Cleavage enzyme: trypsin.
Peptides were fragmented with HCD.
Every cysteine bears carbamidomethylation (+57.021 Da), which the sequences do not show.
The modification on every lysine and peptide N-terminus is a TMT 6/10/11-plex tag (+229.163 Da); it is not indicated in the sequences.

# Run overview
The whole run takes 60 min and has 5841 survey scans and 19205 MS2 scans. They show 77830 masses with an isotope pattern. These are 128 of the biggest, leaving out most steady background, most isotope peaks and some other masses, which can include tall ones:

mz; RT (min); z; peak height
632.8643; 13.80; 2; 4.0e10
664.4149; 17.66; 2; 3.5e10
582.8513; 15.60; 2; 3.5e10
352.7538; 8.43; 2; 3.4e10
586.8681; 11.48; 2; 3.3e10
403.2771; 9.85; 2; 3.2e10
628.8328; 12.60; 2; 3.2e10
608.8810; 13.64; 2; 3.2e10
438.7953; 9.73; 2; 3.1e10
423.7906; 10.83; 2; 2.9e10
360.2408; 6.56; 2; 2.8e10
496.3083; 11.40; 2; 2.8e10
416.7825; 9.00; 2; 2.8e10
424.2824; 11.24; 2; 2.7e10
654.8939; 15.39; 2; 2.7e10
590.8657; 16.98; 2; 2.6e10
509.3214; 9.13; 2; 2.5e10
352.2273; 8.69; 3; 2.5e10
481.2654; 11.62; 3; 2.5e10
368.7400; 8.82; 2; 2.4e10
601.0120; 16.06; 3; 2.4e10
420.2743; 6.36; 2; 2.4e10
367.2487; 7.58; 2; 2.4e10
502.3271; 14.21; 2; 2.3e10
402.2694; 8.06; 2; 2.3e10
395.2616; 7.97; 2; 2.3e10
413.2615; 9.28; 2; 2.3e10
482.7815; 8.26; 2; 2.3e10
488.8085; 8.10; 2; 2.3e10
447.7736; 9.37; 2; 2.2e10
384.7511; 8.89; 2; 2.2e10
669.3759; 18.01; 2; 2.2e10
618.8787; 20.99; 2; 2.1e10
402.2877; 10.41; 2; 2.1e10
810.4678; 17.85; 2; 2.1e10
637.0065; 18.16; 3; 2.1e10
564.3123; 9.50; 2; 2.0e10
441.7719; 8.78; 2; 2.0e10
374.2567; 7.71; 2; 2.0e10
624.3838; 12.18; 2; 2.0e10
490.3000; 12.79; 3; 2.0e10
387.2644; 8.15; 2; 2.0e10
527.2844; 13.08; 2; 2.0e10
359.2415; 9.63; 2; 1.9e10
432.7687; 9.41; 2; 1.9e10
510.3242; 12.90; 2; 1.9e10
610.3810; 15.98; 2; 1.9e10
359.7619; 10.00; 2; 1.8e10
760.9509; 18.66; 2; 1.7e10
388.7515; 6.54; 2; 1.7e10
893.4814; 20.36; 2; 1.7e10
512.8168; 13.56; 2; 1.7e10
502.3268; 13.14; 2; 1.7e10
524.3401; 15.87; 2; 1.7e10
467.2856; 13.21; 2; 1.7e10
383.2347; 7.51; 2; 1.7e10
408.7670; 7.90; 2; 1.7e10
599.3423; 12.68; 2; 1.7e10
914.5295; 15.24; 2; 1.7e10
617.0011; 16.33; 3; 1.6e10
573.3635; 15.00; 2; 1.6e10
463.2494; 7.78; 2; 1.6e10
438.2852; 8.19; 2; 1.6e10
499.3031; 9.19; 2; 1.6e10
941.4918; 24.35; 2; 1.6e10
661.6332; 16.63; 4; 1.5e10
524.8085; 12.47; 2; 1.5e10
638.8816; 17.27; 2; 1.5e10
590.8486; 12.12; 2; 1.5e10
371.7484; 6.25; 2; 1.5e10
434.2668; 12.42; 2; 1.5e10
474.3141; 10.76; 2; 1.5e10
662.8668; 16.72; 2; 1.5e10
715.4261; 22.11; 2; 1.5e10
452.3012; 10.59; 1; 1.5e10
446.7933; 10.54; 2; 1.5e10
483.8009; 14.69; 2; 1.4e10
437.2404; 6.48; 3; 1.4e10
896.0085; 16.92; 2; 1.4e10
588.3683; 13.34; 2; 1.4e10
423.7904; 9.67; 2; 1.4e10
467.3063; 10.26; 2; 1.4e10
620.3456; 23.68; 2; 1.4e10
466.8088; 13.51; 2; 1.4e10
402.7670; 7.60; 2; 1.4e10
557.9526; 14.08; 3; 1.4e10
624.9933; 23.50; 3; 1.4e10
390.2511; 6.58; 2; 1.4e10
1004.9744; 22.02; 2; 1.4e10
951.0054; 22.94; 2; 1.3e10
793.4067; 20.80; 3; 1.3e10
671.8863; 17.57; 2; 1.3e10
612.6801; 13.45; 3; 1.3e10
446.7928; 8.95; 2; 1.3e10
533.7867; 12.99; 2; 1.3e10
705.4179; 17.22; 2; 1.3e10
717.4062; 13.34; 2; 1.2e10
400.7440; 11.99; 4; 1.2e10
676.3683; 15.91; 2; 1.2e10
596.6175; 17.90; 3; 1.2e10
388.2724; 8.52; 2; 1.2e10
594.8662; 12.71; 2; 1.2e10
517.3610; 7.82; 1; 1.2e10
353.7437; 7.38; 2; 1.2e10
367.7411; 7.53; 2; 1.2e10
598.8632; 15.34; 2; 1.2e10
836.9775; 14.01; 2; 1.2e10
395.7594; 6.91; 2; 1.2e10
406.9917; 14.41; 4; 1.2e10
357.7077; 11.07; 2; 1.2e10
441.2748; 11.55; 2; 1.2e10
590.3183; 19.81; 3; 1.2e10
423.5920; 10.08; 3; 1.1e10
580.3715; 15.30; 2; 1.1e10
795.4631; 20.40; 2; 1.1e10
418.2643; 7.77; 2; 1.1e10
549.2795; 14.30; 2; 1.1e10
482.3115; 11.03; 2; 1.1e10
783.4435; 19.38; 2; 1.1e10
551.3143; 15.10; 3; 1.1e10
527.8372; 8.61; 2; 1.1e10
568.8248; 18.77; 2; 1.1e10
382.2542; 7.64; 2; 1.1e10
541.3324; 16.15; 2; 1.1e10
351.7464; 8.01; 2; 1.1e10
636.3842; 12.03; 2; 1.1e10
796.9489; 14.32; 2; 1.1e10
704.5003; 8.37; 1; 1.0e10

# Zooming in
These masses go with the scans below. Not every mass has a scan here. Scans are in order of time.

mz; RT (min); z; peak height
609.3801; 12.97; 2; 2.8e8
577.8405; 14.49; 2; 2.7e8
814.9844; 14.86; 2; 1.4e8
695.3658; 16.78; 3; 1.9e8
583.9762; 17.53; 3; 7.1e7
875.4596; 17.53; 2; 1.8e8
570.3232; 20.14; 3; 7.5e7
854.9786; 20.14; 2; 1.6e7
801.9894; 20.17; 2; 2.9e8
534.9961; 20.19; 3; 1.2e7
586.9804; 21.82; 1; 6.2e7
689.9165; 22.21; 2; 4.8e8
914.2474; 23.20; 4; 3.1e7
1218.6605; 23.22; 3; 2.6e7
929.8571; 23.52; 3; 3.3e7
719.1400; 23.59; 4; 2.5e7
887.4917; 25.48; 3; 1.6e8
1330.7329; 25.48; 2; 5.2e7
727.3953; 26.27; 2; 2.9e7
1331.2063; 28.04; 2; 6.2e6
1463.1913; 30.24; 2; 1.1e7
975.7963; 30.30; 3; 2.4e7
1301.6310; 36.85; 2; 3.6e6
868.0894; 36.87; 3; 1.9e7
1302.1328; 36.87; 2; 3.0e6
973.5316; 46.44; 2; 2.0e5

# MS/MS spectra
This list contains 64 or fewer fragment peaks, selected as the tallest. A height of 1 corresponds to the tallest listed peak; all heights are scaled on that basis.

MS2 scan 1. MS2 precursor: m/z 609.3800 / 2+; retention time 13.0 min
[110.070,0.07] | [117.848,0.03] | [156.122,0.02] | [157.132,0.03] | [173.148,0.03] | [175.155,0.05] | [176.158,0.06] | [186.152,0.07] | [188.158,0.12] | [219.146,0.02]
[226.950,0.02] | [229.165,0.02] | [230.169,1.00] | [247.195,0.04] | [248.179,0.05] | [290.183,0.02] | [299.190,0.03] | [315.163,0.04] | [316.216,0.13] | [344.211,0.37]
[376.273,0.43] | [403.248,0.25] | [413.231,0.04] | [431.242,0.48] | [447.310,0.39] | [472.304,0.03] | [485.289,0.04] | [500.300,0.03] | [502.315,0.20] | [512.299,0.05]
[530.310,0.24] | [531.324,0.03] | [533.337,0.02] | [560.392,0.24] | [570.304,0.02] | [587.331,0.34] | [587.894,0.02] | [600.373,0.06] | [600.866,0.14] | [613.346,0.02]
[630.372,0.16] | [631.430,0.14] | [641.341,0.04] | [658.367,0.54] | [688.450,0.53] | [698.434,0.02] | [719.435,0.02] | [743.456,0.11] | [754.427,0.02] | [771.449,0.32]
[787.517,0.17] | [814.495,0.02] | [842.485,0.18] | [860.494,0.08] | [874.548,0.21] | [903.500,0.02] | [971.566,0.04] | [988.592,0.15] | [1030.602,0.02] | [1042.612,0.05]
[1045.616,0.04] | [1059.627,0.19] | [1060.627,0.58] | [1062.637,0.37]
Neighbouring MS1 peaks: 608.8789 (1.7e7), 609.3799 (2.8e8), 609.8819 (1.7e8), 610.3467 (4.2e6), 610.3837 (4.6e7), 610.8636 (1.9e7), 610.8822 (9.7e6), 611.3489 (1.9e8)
Putative IDs: {"NSVGALAK": "99%"}
Peak labels:
| m/z | ion |
|---|---|
| 230.169 | tag ion |
| 658.367 | b5 |
| 688.450 | y5 |
| 431.242 | b2 |
| 376.273 | y1 |
| 447.310 | y2 |
| 344.211 | b1 |
| 587.331 | b4 |
| 771.449 | b6 |
| 403.248 | a2 |
| 530.310 | b3 |
| 560.392 | y3 |
| 874.548 | y7 |
| 502.315 | a3 |
| 842.485 | b7 |
| 787.517 | y6 |
| 630.372 | a5 |
| 600.866 | prec-NH3^2 |
| 631.430 | y4 |
| 316.216 | y4^2 |
| 743.456 | a6 |
| 600.373 | prec-H2O^2 |
| 512.299 | b3-H2O |
| 413.231 | b2-H2O |
| 641.341 | b5-NH3 |
| 315.163 | int(SVGA) |
| 570.304 | b4-NH3 |
| 814.495 | a7 |
| 754.427 | b6-NH3 |

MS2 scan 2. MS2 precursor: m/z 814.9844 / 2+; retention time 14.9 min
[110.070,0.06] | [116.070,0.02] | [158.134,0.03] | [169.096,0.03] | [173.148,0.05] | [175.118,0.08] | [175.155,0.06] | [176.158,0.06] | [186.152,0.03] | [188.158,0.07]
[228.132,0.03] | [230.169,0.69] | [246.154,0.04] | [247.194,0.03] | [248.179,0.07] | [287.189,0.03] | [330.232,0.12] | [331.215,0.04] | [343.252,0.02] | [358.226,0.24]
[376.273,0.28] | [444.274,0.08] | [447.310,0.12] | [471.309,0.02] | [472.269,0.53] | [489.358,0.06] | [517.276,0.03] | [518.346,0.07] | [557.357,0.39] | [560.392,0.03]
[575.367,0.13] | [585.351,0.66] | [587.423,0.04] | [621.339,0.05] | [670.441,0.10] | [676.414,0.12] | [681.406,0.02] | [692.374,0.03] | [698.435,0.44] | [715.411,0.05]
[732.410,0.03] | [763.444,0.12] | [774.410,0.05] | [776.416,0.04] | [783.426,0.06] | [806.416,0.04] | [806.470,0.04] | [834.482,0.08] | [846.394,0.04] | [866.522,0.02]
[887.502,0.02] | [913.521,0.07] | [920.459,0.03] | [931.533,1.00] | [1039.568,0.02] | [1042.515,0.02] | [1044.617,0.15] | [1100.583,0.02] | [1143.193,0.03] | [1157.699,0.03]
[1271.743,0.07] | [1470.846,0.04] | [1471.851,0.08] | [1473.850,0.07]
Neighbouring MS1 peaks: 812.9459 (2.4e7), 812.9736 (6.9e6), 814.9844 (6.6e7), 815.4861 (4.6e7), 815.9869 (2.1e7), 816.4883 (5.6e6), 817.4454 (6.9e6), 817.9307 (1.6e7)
Putative IDs: {"QLQQENVALK": "90%"}
Peak labels:
| m/z | ion |
|---|---|
| 230.169 | tag ion |
| 376.273 | y1 |
| 358.226 | b1 |
| 330.232 | a1 |
| 1271.743 | y9 |
| 489.358 | y2 |
| 806.470 | prec-NH3^2 |
| 560.392 | y3 |
| 471.309 | b2 |

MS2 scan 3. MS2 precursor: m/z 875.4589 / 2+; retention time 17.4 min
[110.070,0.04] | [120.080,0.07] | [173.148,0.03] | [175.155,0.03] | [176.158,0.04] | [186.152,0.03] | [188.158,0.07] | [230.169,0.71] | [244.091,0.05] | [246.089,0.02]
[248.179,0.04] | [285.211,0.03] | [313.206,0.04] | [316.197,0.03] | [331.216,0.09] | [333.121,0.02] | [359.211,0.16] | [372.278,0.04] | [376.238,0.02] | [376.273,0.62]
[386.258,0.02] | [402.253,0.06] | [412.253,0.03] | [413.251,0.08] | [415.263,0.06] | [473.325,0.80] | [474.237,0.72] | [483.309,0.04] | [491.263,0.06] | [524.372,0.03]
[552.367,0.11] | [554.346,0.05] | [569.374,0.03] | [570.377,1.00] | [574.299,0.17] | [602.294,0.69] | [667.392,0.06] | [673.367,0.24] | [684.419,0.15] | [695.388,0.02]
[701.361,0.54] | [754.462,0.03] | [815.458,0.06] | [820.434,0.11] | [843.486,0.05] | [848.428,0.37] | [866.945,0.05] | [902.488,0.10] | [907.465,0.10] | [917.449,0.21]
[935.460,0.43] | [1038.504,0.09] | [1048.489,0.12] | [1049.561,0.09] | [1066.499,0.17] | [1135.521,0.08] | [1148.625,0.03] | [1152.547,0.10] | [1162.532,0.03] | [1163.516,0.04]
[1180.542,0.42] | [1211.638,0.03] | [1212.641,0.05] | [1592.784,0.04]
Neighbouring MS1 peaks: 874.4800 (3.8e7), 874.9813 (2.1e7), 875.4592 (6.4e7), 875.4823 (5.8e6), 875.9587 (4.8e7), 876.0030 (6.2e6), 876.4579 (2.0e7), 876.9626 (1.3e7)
Putative IDs: {"EDQVFSMNPPK": "99%"}
Peak labels:
| m/z | ion |
|---|---|
| 570.377 | y3 |
| 473.325 | y2 |
| 474.237 | b2 |
| 230.169 | tag ion |
| 602.294 | b3 |
| 376.273 | y1 |
| 701.361 | b4 |
| 935.460 | b6 |
| 1180.542 | b8 |
| 848.428 | b5 |
| 673.367 | a4 |
| 917.449 | b6-H2O |
| 1066.499 | b7 |
| 574.299 | a3 |
| 359.211 | b1 |
| 684.419 | y4 |
| 1048.489 | b7-H2O |
| 820.434 | a5 |
| 552.367 | y3-H2O |
| 1152.547 | a8 |
| 902.488 | y6 |
| 907.465 | a6 |
| 1049.561 | y7 |
| 331.216 | a1 |
| 1038.504 | a7 |
| 120.080 | imm F |
| 667.392 | y4-NH3 |
| 815.458 | y5 |
| 866.945 | prec-NH3^2 |
| 244.091 | int(DQ) |
| 1163.516 | b8-NH3 |
| 1148.625 | y8 |
| 1162.532 | b8-H2O |
| 246.089 | int(MN) |
| 333.121 | int(SMN) |

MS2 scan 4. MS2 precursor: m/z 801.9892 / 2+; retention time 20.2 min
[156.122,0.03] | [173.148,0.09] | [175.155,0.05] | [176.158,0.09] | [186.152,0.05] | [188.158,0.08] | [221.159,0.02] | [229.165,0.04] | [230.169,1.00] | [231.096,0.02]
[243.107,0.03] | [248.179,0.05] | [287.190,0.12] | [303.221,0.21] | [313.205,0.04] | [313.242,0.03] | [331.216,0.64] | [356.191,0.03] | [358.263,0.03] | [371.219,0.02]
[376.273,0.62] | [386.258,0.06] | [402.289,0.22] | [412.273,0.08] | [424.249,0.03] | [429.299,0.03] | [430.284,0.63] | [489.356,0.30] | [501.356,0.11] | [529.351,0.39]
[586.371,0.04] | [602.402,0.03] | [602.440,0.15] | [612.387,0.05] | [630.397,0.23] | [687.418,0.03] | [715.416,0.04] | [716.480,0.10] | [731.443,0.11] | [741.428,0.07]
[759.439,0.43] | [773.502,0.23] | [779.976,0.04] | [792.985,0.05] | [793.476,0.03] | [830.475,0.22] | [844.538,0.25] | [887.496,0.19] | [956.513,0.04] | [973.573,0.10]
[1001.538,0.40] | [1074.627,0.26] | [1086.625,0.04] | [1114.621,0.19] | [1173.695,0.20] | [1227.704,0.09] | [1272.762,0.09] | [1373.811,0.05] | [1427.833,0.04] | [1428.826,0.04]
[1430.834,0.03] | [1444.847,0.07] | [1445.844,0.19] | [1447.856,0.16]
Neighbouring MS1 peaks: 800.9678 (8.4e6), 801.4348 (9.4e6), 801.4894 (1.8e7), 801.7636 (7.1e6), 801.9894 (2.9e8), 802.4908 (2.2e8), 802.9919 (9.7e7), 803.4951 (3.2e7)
Putative IDs: {"TVVTEAGNLLK": "99%"}
Peak labels:
| m/z | ion |
|---|---|
| 230.169 | tag ion |
| 331.216 | b1 |
| 430.284 | b2 |
| 376.273 | y1 |
| 759.439 | b5 |
| 1001.538 | b8 |
| 529.351 | b3 |
| 489.356 | y2 |
| 1074.627 | y8 |
| 844.538 | y6 |
| 630.397 | b4 |
| 773.502 | y5 |
| 402.289 | a2 |
| 830.475 | b6 |
| 303.221 | a1 |
| 1173.695 | y9 |
| 1114.621 | b9 |
| 887.496 | b7 |
| 602.440 | y3 |
| 731.443 | a5 |
| 501.356 | a3 |
| 973.573 | y7 |
| 716.480 | y4 |
| 1272.762 | y10 |
| 1227.704 | b10 |
| 412.273 | b2-H2O |
| 741.428 | b5-H2O |
| 612.387 | b4-H2O |
| 792.985 | prec-H2O^2 |
| 1086.625 | a9 |
| 243.107 | int(AGN) |
| 602.402 | a4 |
| 793.476 | prec-NH3^2 |
| 356.191 | int(AGNL) |
| 358.263 | y1-H2O |
| 231.096 | int(TE) |

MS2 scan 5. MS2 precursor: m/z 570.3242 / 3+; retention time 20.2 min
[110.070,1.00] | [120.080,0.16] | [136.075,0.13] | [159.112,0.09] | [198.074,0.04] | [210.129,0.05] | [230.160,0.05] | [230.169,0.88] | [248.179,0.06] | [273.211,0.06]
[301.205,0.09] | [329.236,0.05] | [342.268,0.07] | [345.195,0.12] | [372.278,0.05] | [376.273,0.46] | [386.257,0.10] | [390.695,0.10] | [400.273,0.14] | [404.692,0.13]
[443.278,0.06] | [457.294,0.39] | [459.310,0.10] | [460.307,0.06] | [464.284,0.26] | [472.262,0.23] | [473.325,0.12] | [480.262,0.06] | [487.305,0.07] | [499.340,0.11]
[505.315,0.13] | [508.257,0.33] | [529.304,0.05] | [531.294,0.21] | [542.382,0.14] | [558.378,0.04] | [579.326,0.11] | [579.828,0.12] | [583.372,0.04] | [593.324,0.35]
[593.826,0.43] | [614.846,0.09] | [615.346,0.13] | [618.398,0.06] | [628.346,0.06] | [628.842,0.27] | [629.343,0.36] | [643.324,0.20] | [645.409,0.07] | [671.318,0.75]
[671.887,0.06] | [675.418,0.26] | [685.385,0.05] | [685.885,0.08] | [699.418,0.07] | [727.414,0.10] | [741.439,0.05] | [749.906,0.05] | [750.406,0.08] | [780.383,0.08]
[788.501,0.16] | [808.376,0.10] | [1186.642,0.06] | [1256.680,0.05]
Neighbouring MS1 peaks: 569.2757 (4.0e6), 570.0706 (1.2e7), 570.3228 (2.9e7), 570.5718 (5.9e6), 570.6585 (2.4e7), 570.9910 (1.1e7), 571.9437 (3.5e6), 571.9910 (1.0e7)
Putative IDs: {"DYYHILGIEK": "99%"}
Peak labels:
| m/z | ion |
|---|---|
| 110.070 | imm H |
| 230.169 | tag ion |
| 671.318 | b3 |
| 376.273 | y1 |
| 593.826 | b8-H2O^2 |
| 508.257 | b2 |
| 675.418 | y4 |
| 643.324 | a3 |
| 788.501 | y5 |
| 136.075 | imm Y |
| 404.692 | b4^2 |
| 505.315 | y2 |
| 345.195 | b1 |
| 808.376 | b4 |
| 780.383 | a4 |
| 487.305 | y2-H2O |
| 480.262 | a2 |
| 618.398 | y3 |
| 1186.642 | b8-H2O |

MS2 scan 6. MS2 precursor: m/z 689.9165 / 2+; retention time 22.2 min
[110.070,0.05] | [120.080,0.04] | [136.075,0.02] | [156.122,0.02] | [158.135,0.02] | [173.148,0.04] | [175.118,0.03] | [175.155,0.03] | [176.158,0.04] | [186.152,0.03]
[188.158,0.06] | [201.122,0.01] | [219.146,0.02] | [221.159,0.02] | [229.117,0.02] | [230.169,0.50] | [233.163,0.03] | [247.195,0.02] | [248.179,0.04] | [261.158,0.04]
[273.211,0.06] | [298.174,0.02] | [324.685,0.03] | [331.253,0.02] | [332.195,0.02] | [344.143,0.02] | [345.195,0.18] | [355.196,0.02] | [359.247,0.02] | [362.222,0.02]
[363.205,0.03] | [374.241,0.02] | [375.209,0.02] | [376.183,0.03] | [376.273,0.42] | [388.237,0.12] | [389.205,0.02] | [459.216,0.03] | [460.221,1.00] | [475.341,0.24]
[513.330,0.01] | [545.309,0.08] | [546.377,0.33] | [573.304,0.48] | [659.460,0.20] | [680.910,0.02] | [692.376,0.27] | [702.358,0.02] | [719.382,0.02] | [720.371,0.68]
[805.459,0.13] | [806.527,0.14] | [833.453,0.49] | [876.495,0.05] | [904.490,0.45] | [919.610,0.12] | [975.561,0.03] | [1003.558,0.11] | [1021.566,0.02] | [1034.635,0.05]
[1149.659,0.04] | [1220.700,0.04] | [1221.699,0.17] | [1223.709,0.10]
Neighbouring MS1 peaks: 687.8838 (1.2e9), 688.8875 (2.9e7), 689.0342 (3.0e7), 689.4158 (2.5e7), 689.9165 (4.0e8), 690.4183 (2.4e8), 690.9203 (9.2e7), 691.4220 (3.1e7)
Putative IDs: {"DDLFLAVK": "99%"}
Peak labels:
| m/z | ion |
|---|---|
| 460.221 | b2 |
| 720.371 | b4 |
| 230.169 | tag ion |
| 833.453 | b5 |
| 573.304 | b3 |
| 904.490 | b6 |
| 376.273 | y1 |
| 546.377 | y3 |
| 692.376 | a4 |
| 475.341 | y2 |
| 659.460 | y4 |
| 345.195 | b1 |
| 806.527 | y5 |
| 805.459 | a5 |
| 919.610 | y6 |
| 1003.558 | b7 |
| 545.309 | a3 |
| 876.495 | a6 |
| 1034.635 | y7 |
| 261.158 | int(LF) |
| 120.080 | imm F |
| 376.183 | int(DLF) |
| 233.163 | int(LF-CO) |
| 975.561 | a7 |
| 332.195 | int(FLA) |
| 680.910 | prec-H2O^2 |
| 359.247 | y1-NH3 |
| 374.241 | int(LFL) |
| 229.117 | int(DL) |
| 702.358 | b4-H2O |
| 201.122 | int(DL-CO) |

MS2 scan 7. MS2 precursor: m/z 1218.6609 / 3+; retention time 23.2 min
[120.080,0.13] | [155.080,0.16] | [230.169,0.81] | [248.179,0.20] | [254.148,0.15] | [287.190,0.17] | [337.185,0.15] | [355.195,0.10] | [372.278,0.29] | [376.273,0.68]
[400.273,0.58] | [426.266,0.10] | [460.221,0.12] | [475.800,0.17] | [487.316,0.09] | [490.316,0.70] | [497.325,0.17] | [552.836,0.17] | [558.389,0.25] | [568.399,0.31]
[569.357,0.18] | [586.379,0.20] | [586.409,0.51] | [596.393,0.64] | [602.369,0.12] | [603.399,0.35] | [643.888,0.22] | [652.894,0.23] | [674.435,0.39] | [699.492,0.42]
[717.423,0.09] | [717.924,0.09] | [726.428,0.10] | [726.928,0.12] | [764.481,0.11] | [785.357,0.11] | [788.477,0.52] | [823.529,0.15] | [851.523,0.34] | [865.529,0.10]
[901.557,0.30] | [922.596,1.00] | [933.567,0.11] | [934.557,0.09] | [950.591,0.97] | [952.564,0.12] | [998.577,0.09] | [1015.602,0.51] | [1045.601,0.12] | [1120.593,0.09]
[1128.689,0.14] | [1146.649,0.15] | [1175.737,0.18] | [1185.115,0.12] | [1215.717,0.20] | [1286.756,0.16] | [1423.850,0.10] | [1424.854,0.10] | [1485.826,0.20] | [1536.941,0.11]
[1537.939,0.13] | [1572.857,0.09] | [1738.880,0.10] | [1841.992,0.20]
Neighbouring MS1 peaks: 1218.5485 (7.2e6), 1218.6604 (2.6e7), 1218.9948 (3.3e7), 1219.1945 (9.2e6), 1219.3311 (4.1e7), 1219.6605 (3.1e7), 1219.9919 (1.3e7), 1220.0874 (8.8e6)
Putative IDs: {"RTVPPAVPGVTFLSGGQSEEEASINLNAINK": "99%"}
Peak labels:
| m/z | ion |
|---|---|
| 922.596 | a7 |
| 950.591 | b7 |
| 230.169 | tag ion |
| 490.316 | y2 |
| 376.273 | y1 |
| 788.477 | y5 |
| 1015.602 | y7 |
| 674.435 | y4 |
| 603.399 | y3 |
| 851.523 | b6 |
| 901.557 | y6 |
| 558.389 | a3 |
| 652.894 | b11^2 |
| 1215.717 | y9 |
| 586.379 | b3 |
| 569.357 | b3-NH3 |
| 552.836 | b9^2 |
| 475.800 | b7^2 |
| 1286.756 | y10 |
| 155.080 | int(PG) |
| 823.529 | a6 |
| 254.148 | int(VPG) |
| 1128.689 | y8 |
| 120.080 | imm F |
| 602.369 | b10^2 |
| 726.928 | b12^2 M+1 |
| 933.567 | b7-NH3 |
| 426.266 | b6^2 |
| 726.428 | b12^2 |
| 355.195 | int(PGVT) |
| 998.577 | y7-NH3 |
| 487.316 | b2 |
| 717.924 | b12-H2O^2 M+1 |
| 717.423 | b12-H2O^2 |

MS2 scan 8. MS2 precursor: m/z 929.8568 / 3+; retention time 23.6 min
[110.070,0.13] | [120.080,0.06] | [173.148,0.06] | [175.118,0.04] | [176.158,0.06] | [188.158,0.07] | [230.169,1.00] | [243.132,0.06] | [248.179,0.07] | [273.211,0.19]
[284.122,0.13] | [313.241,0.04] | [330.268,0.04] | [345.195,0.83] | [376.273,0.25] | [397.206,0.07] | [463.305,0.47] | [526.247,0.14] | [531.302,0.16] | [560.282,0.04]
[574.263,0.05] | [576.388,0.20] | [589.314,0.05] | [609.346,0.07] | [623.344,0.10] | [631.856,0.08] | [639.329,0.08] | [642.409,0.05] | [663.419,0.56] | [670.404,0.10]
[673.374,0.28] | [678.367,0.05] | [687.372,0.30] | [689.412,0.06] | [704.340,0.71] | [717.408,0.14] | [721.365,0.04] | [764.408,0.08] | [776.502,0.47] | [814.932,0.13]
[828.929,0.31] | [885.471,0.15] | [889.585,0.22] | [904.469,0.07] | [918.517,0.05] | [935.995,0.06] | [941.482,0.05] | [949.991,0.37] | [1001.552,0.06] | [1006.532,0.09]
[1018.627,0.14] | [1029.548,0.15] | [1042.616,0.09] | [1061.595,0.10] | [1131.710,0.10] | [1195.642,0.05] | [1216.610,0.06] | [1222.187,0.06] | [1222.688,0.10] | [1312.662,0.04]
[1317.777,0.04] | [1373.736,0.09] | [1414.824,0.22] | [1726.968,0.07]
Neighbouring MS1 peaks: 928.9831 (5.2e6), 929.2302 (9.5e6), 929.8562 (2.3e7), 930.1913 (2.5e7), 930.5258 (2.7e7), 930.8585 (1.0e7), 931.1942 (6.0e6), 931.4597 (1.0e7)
Putative IDs: {"DPFDKPSQPGELEILSISK": "99%"}
Peak labels:
| m/z | ion |
|---|---|
| 230.169 | tag ion |
| 345.195 | b1 |
| 704.340 | b4 |
| 663.419 | y4 |
| 463.305 | y2 |
| 776.502 | y5 |
| 949.991 | b13^2 |
| 828.929 | b11^2 |
| 687.372 | b8^2 |
| 376.273 | y1 |
| 889.585 | y6 |
| 1414.824 | y11 |
| 576.388 | y3 |
| 531.302 | b5^2 |
| 885.471 | b12^2 |
| 717.408 | int(PFDK) |
| 1018.627 | y7 |
| 526.247 | int(PGELE) |
| 284.122 | int(PGE) |
| 623.344 | b7^2 |
| 670.404 | int(KPSQ) |
| 1222.688 | y18^2 M+1 |
| 1061.595 | b5 |
| 1131.710 | y8 |
| 1042.616 | y15^2 |
| 1373.736 | b8 |
| 1006.532 | b14^2 |
| 764.408 | b10^2 |
| 639.329 | int(PGELEI) |
| 397.206 | int(PGEL) |
| 1726.968 | y14 |
| 120.080 | imm F |
| 1222.187 | y18^2 |
| 243.132 | int(EL) |
| 678.367 | b8-H2O^2 |
| 941.482 | b13-NH3^2 |
| 589.314 | b3 |
| 1317.777 | y10 |

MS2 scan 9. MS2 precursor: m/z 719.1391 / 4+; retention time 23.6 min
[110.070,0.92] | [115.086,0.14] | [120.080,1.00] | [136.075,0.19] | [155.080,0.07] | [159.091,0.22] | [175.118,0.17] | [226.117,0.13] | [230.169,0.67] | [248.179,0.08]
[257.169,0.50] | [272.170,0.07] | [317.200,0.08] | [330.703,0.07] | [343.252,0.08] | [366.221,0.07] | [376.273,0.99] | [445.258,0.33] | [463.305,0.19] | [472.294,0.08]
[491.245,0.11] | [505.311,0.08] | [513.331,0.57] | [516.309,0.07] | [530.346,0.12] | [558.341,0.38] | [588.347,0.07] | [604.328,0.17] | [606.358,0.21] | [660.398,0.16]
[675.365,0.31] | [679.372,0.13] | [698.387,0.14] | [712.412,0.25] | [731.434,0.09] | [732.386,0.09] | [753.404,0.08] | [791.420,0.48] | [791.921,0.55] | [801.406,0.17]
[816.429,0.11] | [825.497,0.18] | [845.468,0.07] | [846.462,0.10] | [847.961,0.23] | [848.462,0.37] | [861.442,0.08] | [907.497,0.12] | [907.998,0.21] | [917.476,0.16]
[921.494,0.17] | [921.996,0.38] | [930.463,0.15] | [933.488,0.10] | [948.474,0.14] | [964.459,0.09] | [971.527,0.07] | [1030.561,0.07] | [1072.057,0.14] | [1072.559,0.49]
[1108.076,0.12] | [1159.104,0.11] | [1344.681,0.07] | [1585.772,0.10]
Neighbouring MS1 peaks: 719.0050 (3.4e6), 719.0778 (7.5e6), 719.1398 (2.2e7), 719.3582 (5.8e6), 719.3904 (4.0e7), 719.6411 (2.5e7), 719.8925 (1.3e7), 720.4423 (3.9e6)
Putative IDs: {"SQLPGIIAEGRDDLFVSDAFHK": "99%"}
Peak labels:
| m/z | ion |
|---|---|
| 120.080 | imm F |
| 376.273 | y1 |
| 110.070 | imm H |
| 230.169 | tag ion |
| 513.331 | y2 |
| 791.921 | b13^2 M+1 |
| 257.169 | y2^2 |
| 1072.559 | y17-H2O^2 |
| 791.420 | b13^2 |
| 558.341 | b3 |
| 848.462 | b14^2 M+1 |
| 445.258 | b2 |
| 712.412 | b5 |
| 847.961 | b14^2 |
| 825.497 | b6 |
| 921.494 | b15^2 |
| 660.398 | y3 |
| 1072.057 | b18^2 |
| 530.346 | a3 |
| 846.462 | y5 |
| 933.488 | y6 |
| 731.434 | y4 |
| 317.200 | b1 |
| 155.080 | int(PG) |
| 366.221 | y4^2 |
| 330.703 | y3^2 |

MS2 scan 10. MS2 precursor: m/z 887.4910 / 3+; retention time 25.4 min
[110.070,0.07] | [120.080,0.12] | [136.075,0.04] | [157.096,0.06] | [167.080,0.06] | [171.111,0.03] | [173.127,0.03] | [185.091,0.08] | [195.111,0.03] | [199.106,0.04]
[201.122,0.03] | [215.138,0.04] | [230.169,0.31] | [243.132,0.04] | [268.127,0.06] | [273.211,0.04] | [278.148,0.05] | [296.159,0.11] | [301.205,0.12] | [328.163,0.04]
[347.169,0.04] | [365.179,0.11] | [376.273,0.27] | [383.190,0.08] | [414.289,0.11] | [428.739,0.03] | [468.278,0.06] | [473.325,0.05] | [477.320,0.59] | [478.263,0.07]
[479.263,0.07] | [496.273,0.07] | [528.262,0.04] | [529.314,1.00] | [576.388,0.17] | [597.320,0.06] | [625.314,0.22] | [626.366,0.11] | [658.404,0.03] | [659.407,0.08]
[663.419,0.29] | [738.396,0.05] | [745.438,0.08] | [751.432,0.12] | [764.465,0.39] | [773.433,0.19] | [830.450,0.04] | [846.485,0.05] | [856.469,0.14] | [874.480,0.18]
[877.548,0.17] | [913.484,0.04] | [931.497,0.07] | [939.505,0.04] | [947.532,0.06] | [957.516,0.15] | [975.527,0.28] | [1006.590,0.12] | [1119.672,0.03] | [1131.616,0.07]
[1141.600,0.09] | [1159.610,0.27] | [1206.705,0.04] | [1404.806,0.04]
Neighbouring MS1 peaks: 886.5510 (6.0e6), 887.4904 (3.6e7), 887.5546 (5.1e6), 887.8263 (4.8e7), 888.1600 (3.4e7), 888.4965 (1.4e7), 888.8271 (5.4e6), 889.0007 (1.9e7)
Putative IDs: {"ALDPFTTPSPPTSLEITSVTK": "99%"}
Peak labels:
| m/z | ion |
|---|---|
| 529.314 | b3 |
| 477.320 | y2 |
| 764.465 | y5 |
| 230.169 | tag ion |
| 663.419 | y4 |
| 975.527 | b7 |
| 376.273 | y1 |
| 1159.610 | b9 |
| 625.314 | int(PPTSLE) |
| 773.433 | b5 |
| 874.480 | b6 |
| 877.548 | y6 |
| 576.388 | y3 |
| 957.516 | b7-H2O |
| 856.469 | b6-H2O |
| 1006.590 | y7 |
| 120.080 | imm F |
| 301.205 | b1 |
| 751.432 | y12^2 |
| 414.289 | b2 |
| 626.366 | b4 |
| 296.159 | int(PPT) |
| 1141.600 | b9-H2O |
| 383.190 | int(TPSP) |
| 745.438 | a5 |
| 185.091 | int(PS) |
| 1131.616 | a9 |
| 496.273 | int(PPTSL) |
| 947.532 | a7 |
| 157.096 | int(PS-CO) |
| 167.080 | int(PS-H2O) |
| 278.148 | int(PPT-H2O) |
| 846.485 | a6 |
| 215.138 | int(IT) |
| 1404.806 | y11 |
| 199.106 | int(TP) |
| 1206.705 | y9 |
| 273.211 | a1 |
| 528.262 | int(PTSLE) |
| 243.132 | int(LE) |
| 171.111 | int(TP-CO) |
| 1119.672 | y8 |
| 173.127 | int(SL-CO) |
| 195.111 | int(PP) |
| 201.122 | int(SL) |

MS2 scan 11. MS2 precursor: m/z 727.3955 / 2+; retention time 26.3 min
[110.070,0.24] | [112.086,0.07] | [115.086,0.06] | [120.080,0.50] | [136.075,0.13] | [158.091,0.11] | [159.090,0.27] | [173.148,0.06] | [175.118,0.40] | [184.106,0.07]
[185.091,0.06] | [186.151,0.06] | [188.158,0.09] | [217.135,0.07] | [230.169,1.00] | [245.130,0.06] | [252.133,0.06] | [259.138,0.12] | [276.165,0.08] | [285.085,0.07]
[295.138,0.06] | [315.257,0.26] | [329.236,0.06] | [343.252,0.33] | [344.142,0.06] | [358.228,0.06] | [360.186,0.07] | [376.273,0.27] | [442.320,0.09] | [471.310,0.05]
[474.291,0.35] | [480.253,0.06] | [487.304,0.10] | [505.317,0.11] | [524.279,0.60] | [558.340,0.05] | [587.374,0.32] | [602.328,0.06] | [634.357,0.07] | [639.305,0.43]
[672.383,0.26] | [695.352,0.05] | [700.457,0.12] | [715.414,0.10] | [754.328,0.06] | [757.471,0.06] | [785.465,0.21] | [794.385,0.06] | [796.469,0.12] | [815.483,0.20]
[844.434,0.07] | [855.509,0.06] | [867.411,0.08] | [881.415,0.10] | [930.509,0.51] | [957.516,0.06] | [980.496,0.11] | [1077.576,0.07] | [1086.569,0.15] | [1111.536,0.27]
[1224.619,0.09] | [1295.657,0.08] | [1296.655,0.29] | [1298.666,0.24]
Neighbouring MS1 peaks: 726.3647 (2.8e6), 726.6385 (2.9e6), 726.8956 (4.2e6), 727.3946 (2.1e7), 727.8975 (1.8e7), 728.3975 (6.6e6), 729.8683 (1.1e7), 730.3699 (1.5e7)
Putative IDs: {"IMLLDDFTTR": "99%"}
Peak labels:
| m/z | ion |
|---|---|
| 230.169 | tag ion |
| 524.279 | y4 |
| 930.509 | b6 |
| 120.080 | imm F |
| 639.305 | y5 |
| 175.118 | y1 |
| 474.291 | b2 |
| 343.252 | b1 |
| 587.374 | b3 |
| 1111.536 | y9 |
| 315.257 | a1 |
| 815.483 | b5 |
| 700.457 | b4 |
| 259.138 | y2-NH3 |
| 158.091 | y1-NH3 |
| 980.496 | y8 |
| 276.165 | y2 |
| 867.411 | y7 |
| 1077.576 | b7 |
| 360.186 | y3-NH3 |
| 217.135 | int(ML-CO) |
| 112.086 | imm R-NH3 |
| 344.142 | int(LDD) |
| 754.328 | y6 |
| 245.130 | int(ML) |

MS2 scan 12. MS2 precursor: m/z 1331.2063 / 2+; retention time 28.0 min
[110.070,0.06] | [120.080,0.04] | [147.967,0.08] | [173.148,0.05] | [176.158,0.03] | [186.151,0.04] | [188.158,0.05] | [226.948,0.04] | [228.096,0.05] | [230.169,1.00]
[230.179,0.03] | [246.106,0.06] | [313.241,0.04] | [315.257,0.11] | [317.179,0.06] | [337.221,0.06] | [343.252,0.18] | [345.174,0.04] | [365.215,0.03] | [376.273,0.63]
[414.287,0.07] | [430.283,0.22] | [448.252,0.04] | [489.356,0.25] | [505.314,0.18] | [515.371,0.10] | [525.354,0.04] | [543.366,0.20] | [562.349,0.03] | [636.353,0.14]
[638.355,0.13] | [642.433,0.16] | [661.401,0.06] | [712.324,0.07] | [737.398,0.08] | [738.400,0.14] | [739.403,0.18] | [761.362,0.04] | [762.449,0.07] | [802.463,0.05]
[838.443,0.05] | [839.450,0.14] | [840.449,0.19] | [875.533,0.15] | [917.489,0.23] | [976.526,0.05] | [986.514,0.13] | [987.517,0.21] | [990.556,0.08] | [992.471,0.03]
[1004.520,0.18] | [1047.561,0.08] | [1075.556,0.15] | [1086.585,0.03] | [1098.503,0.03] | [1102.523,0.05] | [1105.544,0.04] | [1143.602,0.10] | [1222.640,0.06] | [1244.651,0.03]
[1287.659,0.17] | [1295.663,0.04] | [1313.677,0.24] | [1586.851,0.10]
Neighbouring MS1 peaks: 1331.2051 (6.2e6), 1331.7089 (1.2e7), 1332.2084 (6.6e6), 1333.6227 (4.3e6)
Putative IDs: {"LSLVCDSAPGPITMDLTGDLK": "99%"}
Peak labels:
| m/z | ion |
|---|---|
| 230.169 | tag ion |
| 376.273 | y1 |
| 489.356 | y2 |
| 917.489 | b6 |
| 430.283 | b2 |
| 543.366 | b3 |
| 343.252 | b1 |
| 1004.520 | b7 |
| 642.433 | b4 |
| 875.533 | y6 |
| 1075.556 | b8 |
| 986.514 | b7-H2O |
| 315.257 | a1 |
| 1586.851 | y13 |
| 515.371 | a3 |
| 990.556 | y7 |
| 1047.561 | a8 |
| 762.449 | y5 |
| 661.401 | y4 |
| 1222.640 | y9 |
| 802.463 | b5 |
| 976.526 | a7 |
| 525.354 | b3-H2O |
| 365.215 | int(PGPI) |

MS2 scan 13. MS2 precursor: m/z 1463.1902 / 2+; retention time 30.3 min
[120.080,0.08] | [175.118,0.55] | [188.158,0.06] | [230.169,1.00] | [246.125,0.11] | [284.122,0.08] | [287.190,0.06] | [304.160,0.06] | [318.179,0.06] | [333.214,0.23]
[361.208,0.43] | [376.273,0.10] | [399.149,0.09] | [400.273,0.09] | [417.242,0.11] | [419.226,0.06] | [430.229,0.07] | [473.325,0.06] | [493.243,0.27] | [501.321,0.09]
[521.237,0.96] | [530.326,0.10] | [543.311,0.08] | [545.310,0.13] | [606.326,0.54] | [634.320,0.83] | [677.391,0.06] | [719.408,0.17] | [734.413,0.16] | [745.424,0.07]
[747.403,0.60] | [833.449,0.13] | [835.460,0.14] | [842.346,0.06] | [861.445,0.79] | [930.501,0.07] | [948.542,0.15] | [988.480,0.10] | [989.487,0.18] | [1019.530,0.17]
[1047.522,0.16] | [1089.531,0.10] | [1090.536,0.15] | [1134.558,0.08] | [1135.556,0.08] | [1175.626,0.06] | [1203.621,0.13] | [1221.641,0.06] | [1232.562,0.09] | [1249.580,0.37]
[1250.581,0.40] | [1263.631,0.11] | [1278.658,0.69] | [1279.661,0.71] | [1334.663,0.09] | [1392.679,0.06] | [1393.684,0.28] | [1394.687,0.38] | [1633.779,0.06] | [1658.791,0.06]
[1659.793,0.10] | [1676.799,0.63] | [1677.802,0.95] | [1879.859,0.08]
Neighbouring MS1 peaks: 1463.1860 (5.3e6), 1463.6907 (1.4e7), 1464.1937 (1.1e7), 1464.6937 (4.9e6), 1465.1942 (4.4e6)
Putative IDs: {"MCLLNWSDPADDGGSEITGFIIER": "99%"}
Peak labels:
| m/z | ion |
|---|---|
| 230.169 | tag ion |
| 521.237 | b2 |
| 1677.802 | y16 M+1 |
| 634.320 | b3 |
| 861.445 | b5 |
| 1279.661 | y12 M+1 |
| 1278.658 | y12 |
| 1676.799 | y16 |
| 747.403 | b4 |
| 175.118 | y1 |
| 606.326 | a3 |
| 361.208 | b1 |
| 1250.581 | b8 M+1 |
| 1394.687 | y13 M+1 |
| 1249.580 | b8 |
| 1393.684 | y13 |
| 493.243 | a2 |
| 333.214 | a1 |
| 1019.530 | a6 |
| 719.408 | a4 |
| 734.413 | y6 |
| 1047.522 | b6 |
| 948.542 | y8 |
| 835.460 | y7 |
| 833.449 | a5 |
| 1203.621 | y11-H2O |
| 417.242 | y3 |
| 530.326 | y4 |
| 1659.793 | y16-H2O M+1 |
| 1232.562 | b8-NH3 |
| 399.149 | int(DPAD) |
| 1135.556 | b7 M+1 |
| 120.080 | imm F |
| 1134.558 | b7 |
| 284.122 | int(DPA) |
| 1658.791 | y16-H2O |
| 419.226 | int(ITGF) |
| 1221.641 | y11 |
| 304.160 | y2 |
| 677.391 | y5 |
| 318.179 | int(GFI) |

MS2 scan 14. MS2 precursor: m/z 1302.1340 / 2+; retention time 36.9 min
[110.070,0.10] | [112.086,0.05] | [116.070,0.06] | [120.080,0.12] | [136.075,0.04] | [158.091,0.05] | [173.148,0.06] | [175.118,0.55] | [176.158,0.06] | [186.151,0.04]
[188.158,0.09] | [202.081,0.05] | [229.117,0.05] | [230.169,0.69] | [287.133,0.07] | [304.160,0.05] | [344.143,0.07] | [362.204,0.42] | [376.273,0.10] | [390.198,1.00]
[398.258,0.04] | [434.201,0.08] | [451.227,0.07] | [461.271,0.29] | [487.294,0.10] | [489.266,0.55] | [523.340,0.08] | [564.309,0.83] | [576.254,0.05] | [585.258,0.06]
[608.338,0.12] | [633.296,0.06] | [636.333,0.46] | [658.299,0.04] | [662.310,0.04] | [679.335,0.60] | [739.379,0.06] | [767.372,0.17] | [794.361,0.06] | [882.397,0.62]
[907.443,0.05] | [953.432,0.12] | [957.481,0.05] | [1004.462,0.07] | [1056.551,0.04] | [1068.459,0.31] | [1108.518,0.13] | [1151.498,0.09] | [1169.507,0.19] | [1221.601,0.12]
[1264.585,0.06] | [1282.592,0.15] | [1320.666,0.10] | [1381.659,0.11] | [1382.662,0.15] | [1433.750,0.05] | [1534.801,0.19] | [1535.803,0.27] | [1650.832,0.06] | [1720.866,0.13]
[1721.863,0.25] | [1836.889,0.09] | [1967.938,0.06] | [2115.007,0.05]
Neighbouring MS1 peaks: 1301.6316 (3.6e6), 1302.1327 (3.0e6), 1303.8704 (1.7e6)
Putative IDs: {"CVFMDADTLVLSNIDDLFER with an M+1 precursor": "99%"}
Peak labels:
| m/z | ion |
|---|---|
| 390.198 | b1 |
| 564.309 | y4 |
| 230.169 | tag ion |
| 882.397 | b5 |
| 679.335 | y5 |
| 175.118 | y1 |
| 489.266 | b2 |
| 636.333 | b3 |
| 362.204 | a1 |
| 1068.459 | b7 |
| 461.271 | a2 |
| 1535.803 | y13 M+1 |
| 1721.863 | y15 M+1 |
| 1534.801 | y13 |
| 1169.507 | b8 |
| 767.372 | b4 |
| 1282.592 | b9 |
| 1382.662 | b10 M+1 |
| 1108.518 | y9 |
| 1720.866 | y15 |
| 1221.601 | y10 |
| 608.338 | a3 |
| 953.432 | b6 |
| 120.080 | imm F |
| 1381.659 | b10 |
| 1320.666 | y11 |
| 1151.498 | b8-H2O |
| 434.201 | y3-NH3 |
| 451.227 | y3 |
| 344.143 | int(IDD) |
| 287.133 | y2-NH3 |
| 1004.462 | y8-NH3 |
| 794.361 | y6 |
| 739.379 | a4 |
| 1264.585 | b9-H2O |
| 158.091 | y1-NH3 |
| 112.086 | imm R-NH3 |
| 907.443 | y7 |
| 1433.750 | y12 |
| 202.081 | int(SN) |
| 229.117 | int(ID) |
| 304.160 | y2 |
| 662.310 | y5-NH3 |

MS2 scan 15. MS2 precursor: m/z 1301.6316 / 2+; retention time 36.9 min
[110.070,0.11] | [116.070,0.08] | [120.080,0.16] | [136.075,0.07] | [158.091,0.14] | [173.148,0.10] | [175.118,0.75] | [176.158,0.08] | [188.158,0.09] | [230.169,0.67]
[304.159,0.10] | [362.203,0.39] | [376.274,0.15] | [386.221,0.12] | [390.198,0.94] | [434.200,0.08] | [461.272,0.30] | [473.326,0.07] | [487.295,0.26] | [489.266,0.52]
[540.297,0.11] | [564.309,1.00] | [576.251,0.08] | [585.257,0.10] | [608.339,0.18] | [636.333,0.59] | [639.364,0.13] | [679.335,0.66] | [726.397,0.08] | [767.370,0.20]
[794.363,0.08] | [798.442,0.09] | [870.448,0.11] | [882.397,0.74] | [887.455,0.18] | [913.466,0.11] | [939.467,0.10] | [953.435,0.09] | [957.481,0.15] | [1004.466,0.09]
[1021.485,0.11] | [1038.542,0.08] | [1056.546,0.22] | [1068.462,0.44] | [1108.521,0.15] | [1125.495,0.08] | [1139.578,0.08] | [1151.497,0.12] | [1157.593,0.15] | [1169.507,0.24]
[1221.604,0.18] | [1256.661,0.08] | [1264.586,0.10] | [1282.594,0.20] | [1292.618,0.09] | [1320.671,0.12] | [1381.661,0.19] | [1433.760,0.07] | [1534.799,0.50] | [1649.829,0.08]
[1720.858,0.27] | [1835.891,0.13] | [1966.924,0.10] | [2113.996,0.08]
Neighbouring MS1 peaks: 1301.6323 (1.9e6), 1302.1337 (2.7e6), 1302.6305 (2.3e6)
Putative IDs: {"CVFMDADTLVLSNIDDLFER": "99%"}
Peak labels:
| m/z | ion |
|---|---|
| 564.309 | y4 |
| 390.198 | b1 |
| 175.118 | y1 |
| 882.397 | b5 |
| 230.169 | tag ion |
| 679.335 | y5 |
| 636.333 | b3 |
| 489.266 | b2 |
| 1534.799 | y13 |
| 1068.462 | b7 |
| 362.203 | a1 |
| 461.272 | a2 |
| 1720.858 | y15 |
| 1169.507 | b8 |
| 1282.594 | b9 |
| 767.370 | b4 |
| 1381.661 | b10 |
| 608.339 | a3 |
| 1221.604 | y10 |
| 120.080 | imm F |
| 1108.521 | y9 |
| 158.091 | y1-NH3 |
| 1835.891 | y16 |
| 1151.497 | b8-H2O |
| 1320.671 | y11 |
| 1021.485 | y8 |
| 1264.586 | b9-H2O |
| 1966.924 | y17 |
| 304.159 | y2 |
| 953.435 | b6 |
| 1292.618 | prec-H2O^2 |
| 1004.466 | y8-NH3 |
| 2113.996 | y18 |
| 794.363 | y6 |
| 434.200 | y3-NH3 |
| 1649.829 | y14 |
| 1433.760 | y12 |

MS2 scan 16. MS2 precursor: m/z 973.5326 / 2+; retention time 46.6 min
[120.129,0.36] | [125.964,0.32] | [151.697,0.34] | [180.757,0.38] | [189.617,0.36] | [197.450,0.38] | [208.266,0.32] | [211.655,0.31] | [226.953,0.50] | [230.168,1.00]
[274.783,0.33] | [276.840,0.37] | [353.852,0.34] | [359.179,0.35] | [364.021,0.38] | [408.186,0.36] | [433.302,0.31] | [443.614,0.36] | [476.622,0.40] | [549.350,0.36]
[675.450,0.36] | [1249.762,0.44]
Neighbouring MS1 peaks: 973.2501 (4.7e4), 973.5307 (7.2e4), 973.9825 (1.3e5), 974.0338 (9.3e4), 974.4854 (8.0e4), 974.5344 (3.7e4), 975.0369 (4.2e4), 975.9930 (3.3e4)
Putative IDs: unidentified

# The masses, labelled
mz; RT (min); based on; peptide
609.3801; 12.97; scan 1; NSVGALAK
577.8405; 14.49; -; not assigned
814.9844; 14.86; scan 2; QLQQENVALK
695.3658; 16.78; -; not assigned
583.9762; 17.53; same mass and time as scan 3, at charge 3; EDQVFSMNPPK
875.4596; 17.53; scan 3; EDQVFSMNPPK
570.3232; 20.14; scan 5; DYYHILGIEK
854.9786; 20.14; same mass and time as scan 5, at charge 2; DYYHILGIEK
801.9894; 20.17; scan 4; TVVTEAGNLLK
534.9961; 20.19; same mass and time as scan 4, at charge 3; TVVTEAGNLLK
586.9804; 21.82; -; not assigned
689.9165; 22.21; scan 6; DDLFLAVK
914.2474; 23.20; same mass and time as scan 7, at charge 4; RTVPPAVPGVTFLSGGQSEEEASINLNAINK
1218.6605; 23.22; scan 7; RTVPPAVPGVTFLSGGQSEEEASINLNAINK
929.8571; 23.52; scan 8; DPFDKPSQPGELEILSISK
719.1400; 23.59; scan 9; SQLPGIIAEGRDDLFVSDAFHK
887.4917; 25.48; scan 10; ALDPFTTPSPPTSLEITSVTK
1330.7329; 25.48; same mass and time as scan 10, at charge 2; ALDPFTTPSPPTSLEITSVTK
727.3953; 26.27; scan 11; IMLLDDFTTR
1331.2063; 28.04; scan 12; LSLVCDSAPGPITMDLTGDLK
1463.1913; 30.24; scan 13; MCLLNWSDPADDGGSEITGFIIER
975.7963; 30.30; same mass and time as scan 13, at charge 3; MCLLNWSDPADDGGSEITGFIIER
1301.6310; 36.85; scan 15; CVFMDADTLVLSNIDDLFER
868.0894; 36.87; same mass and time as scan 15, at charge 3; CVFMDADTLVLSNIDDLFER
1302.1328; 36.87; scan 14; CVFMDADTLVLSNIDDLFER with an M+1 precursor
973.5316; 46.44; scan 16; not assigned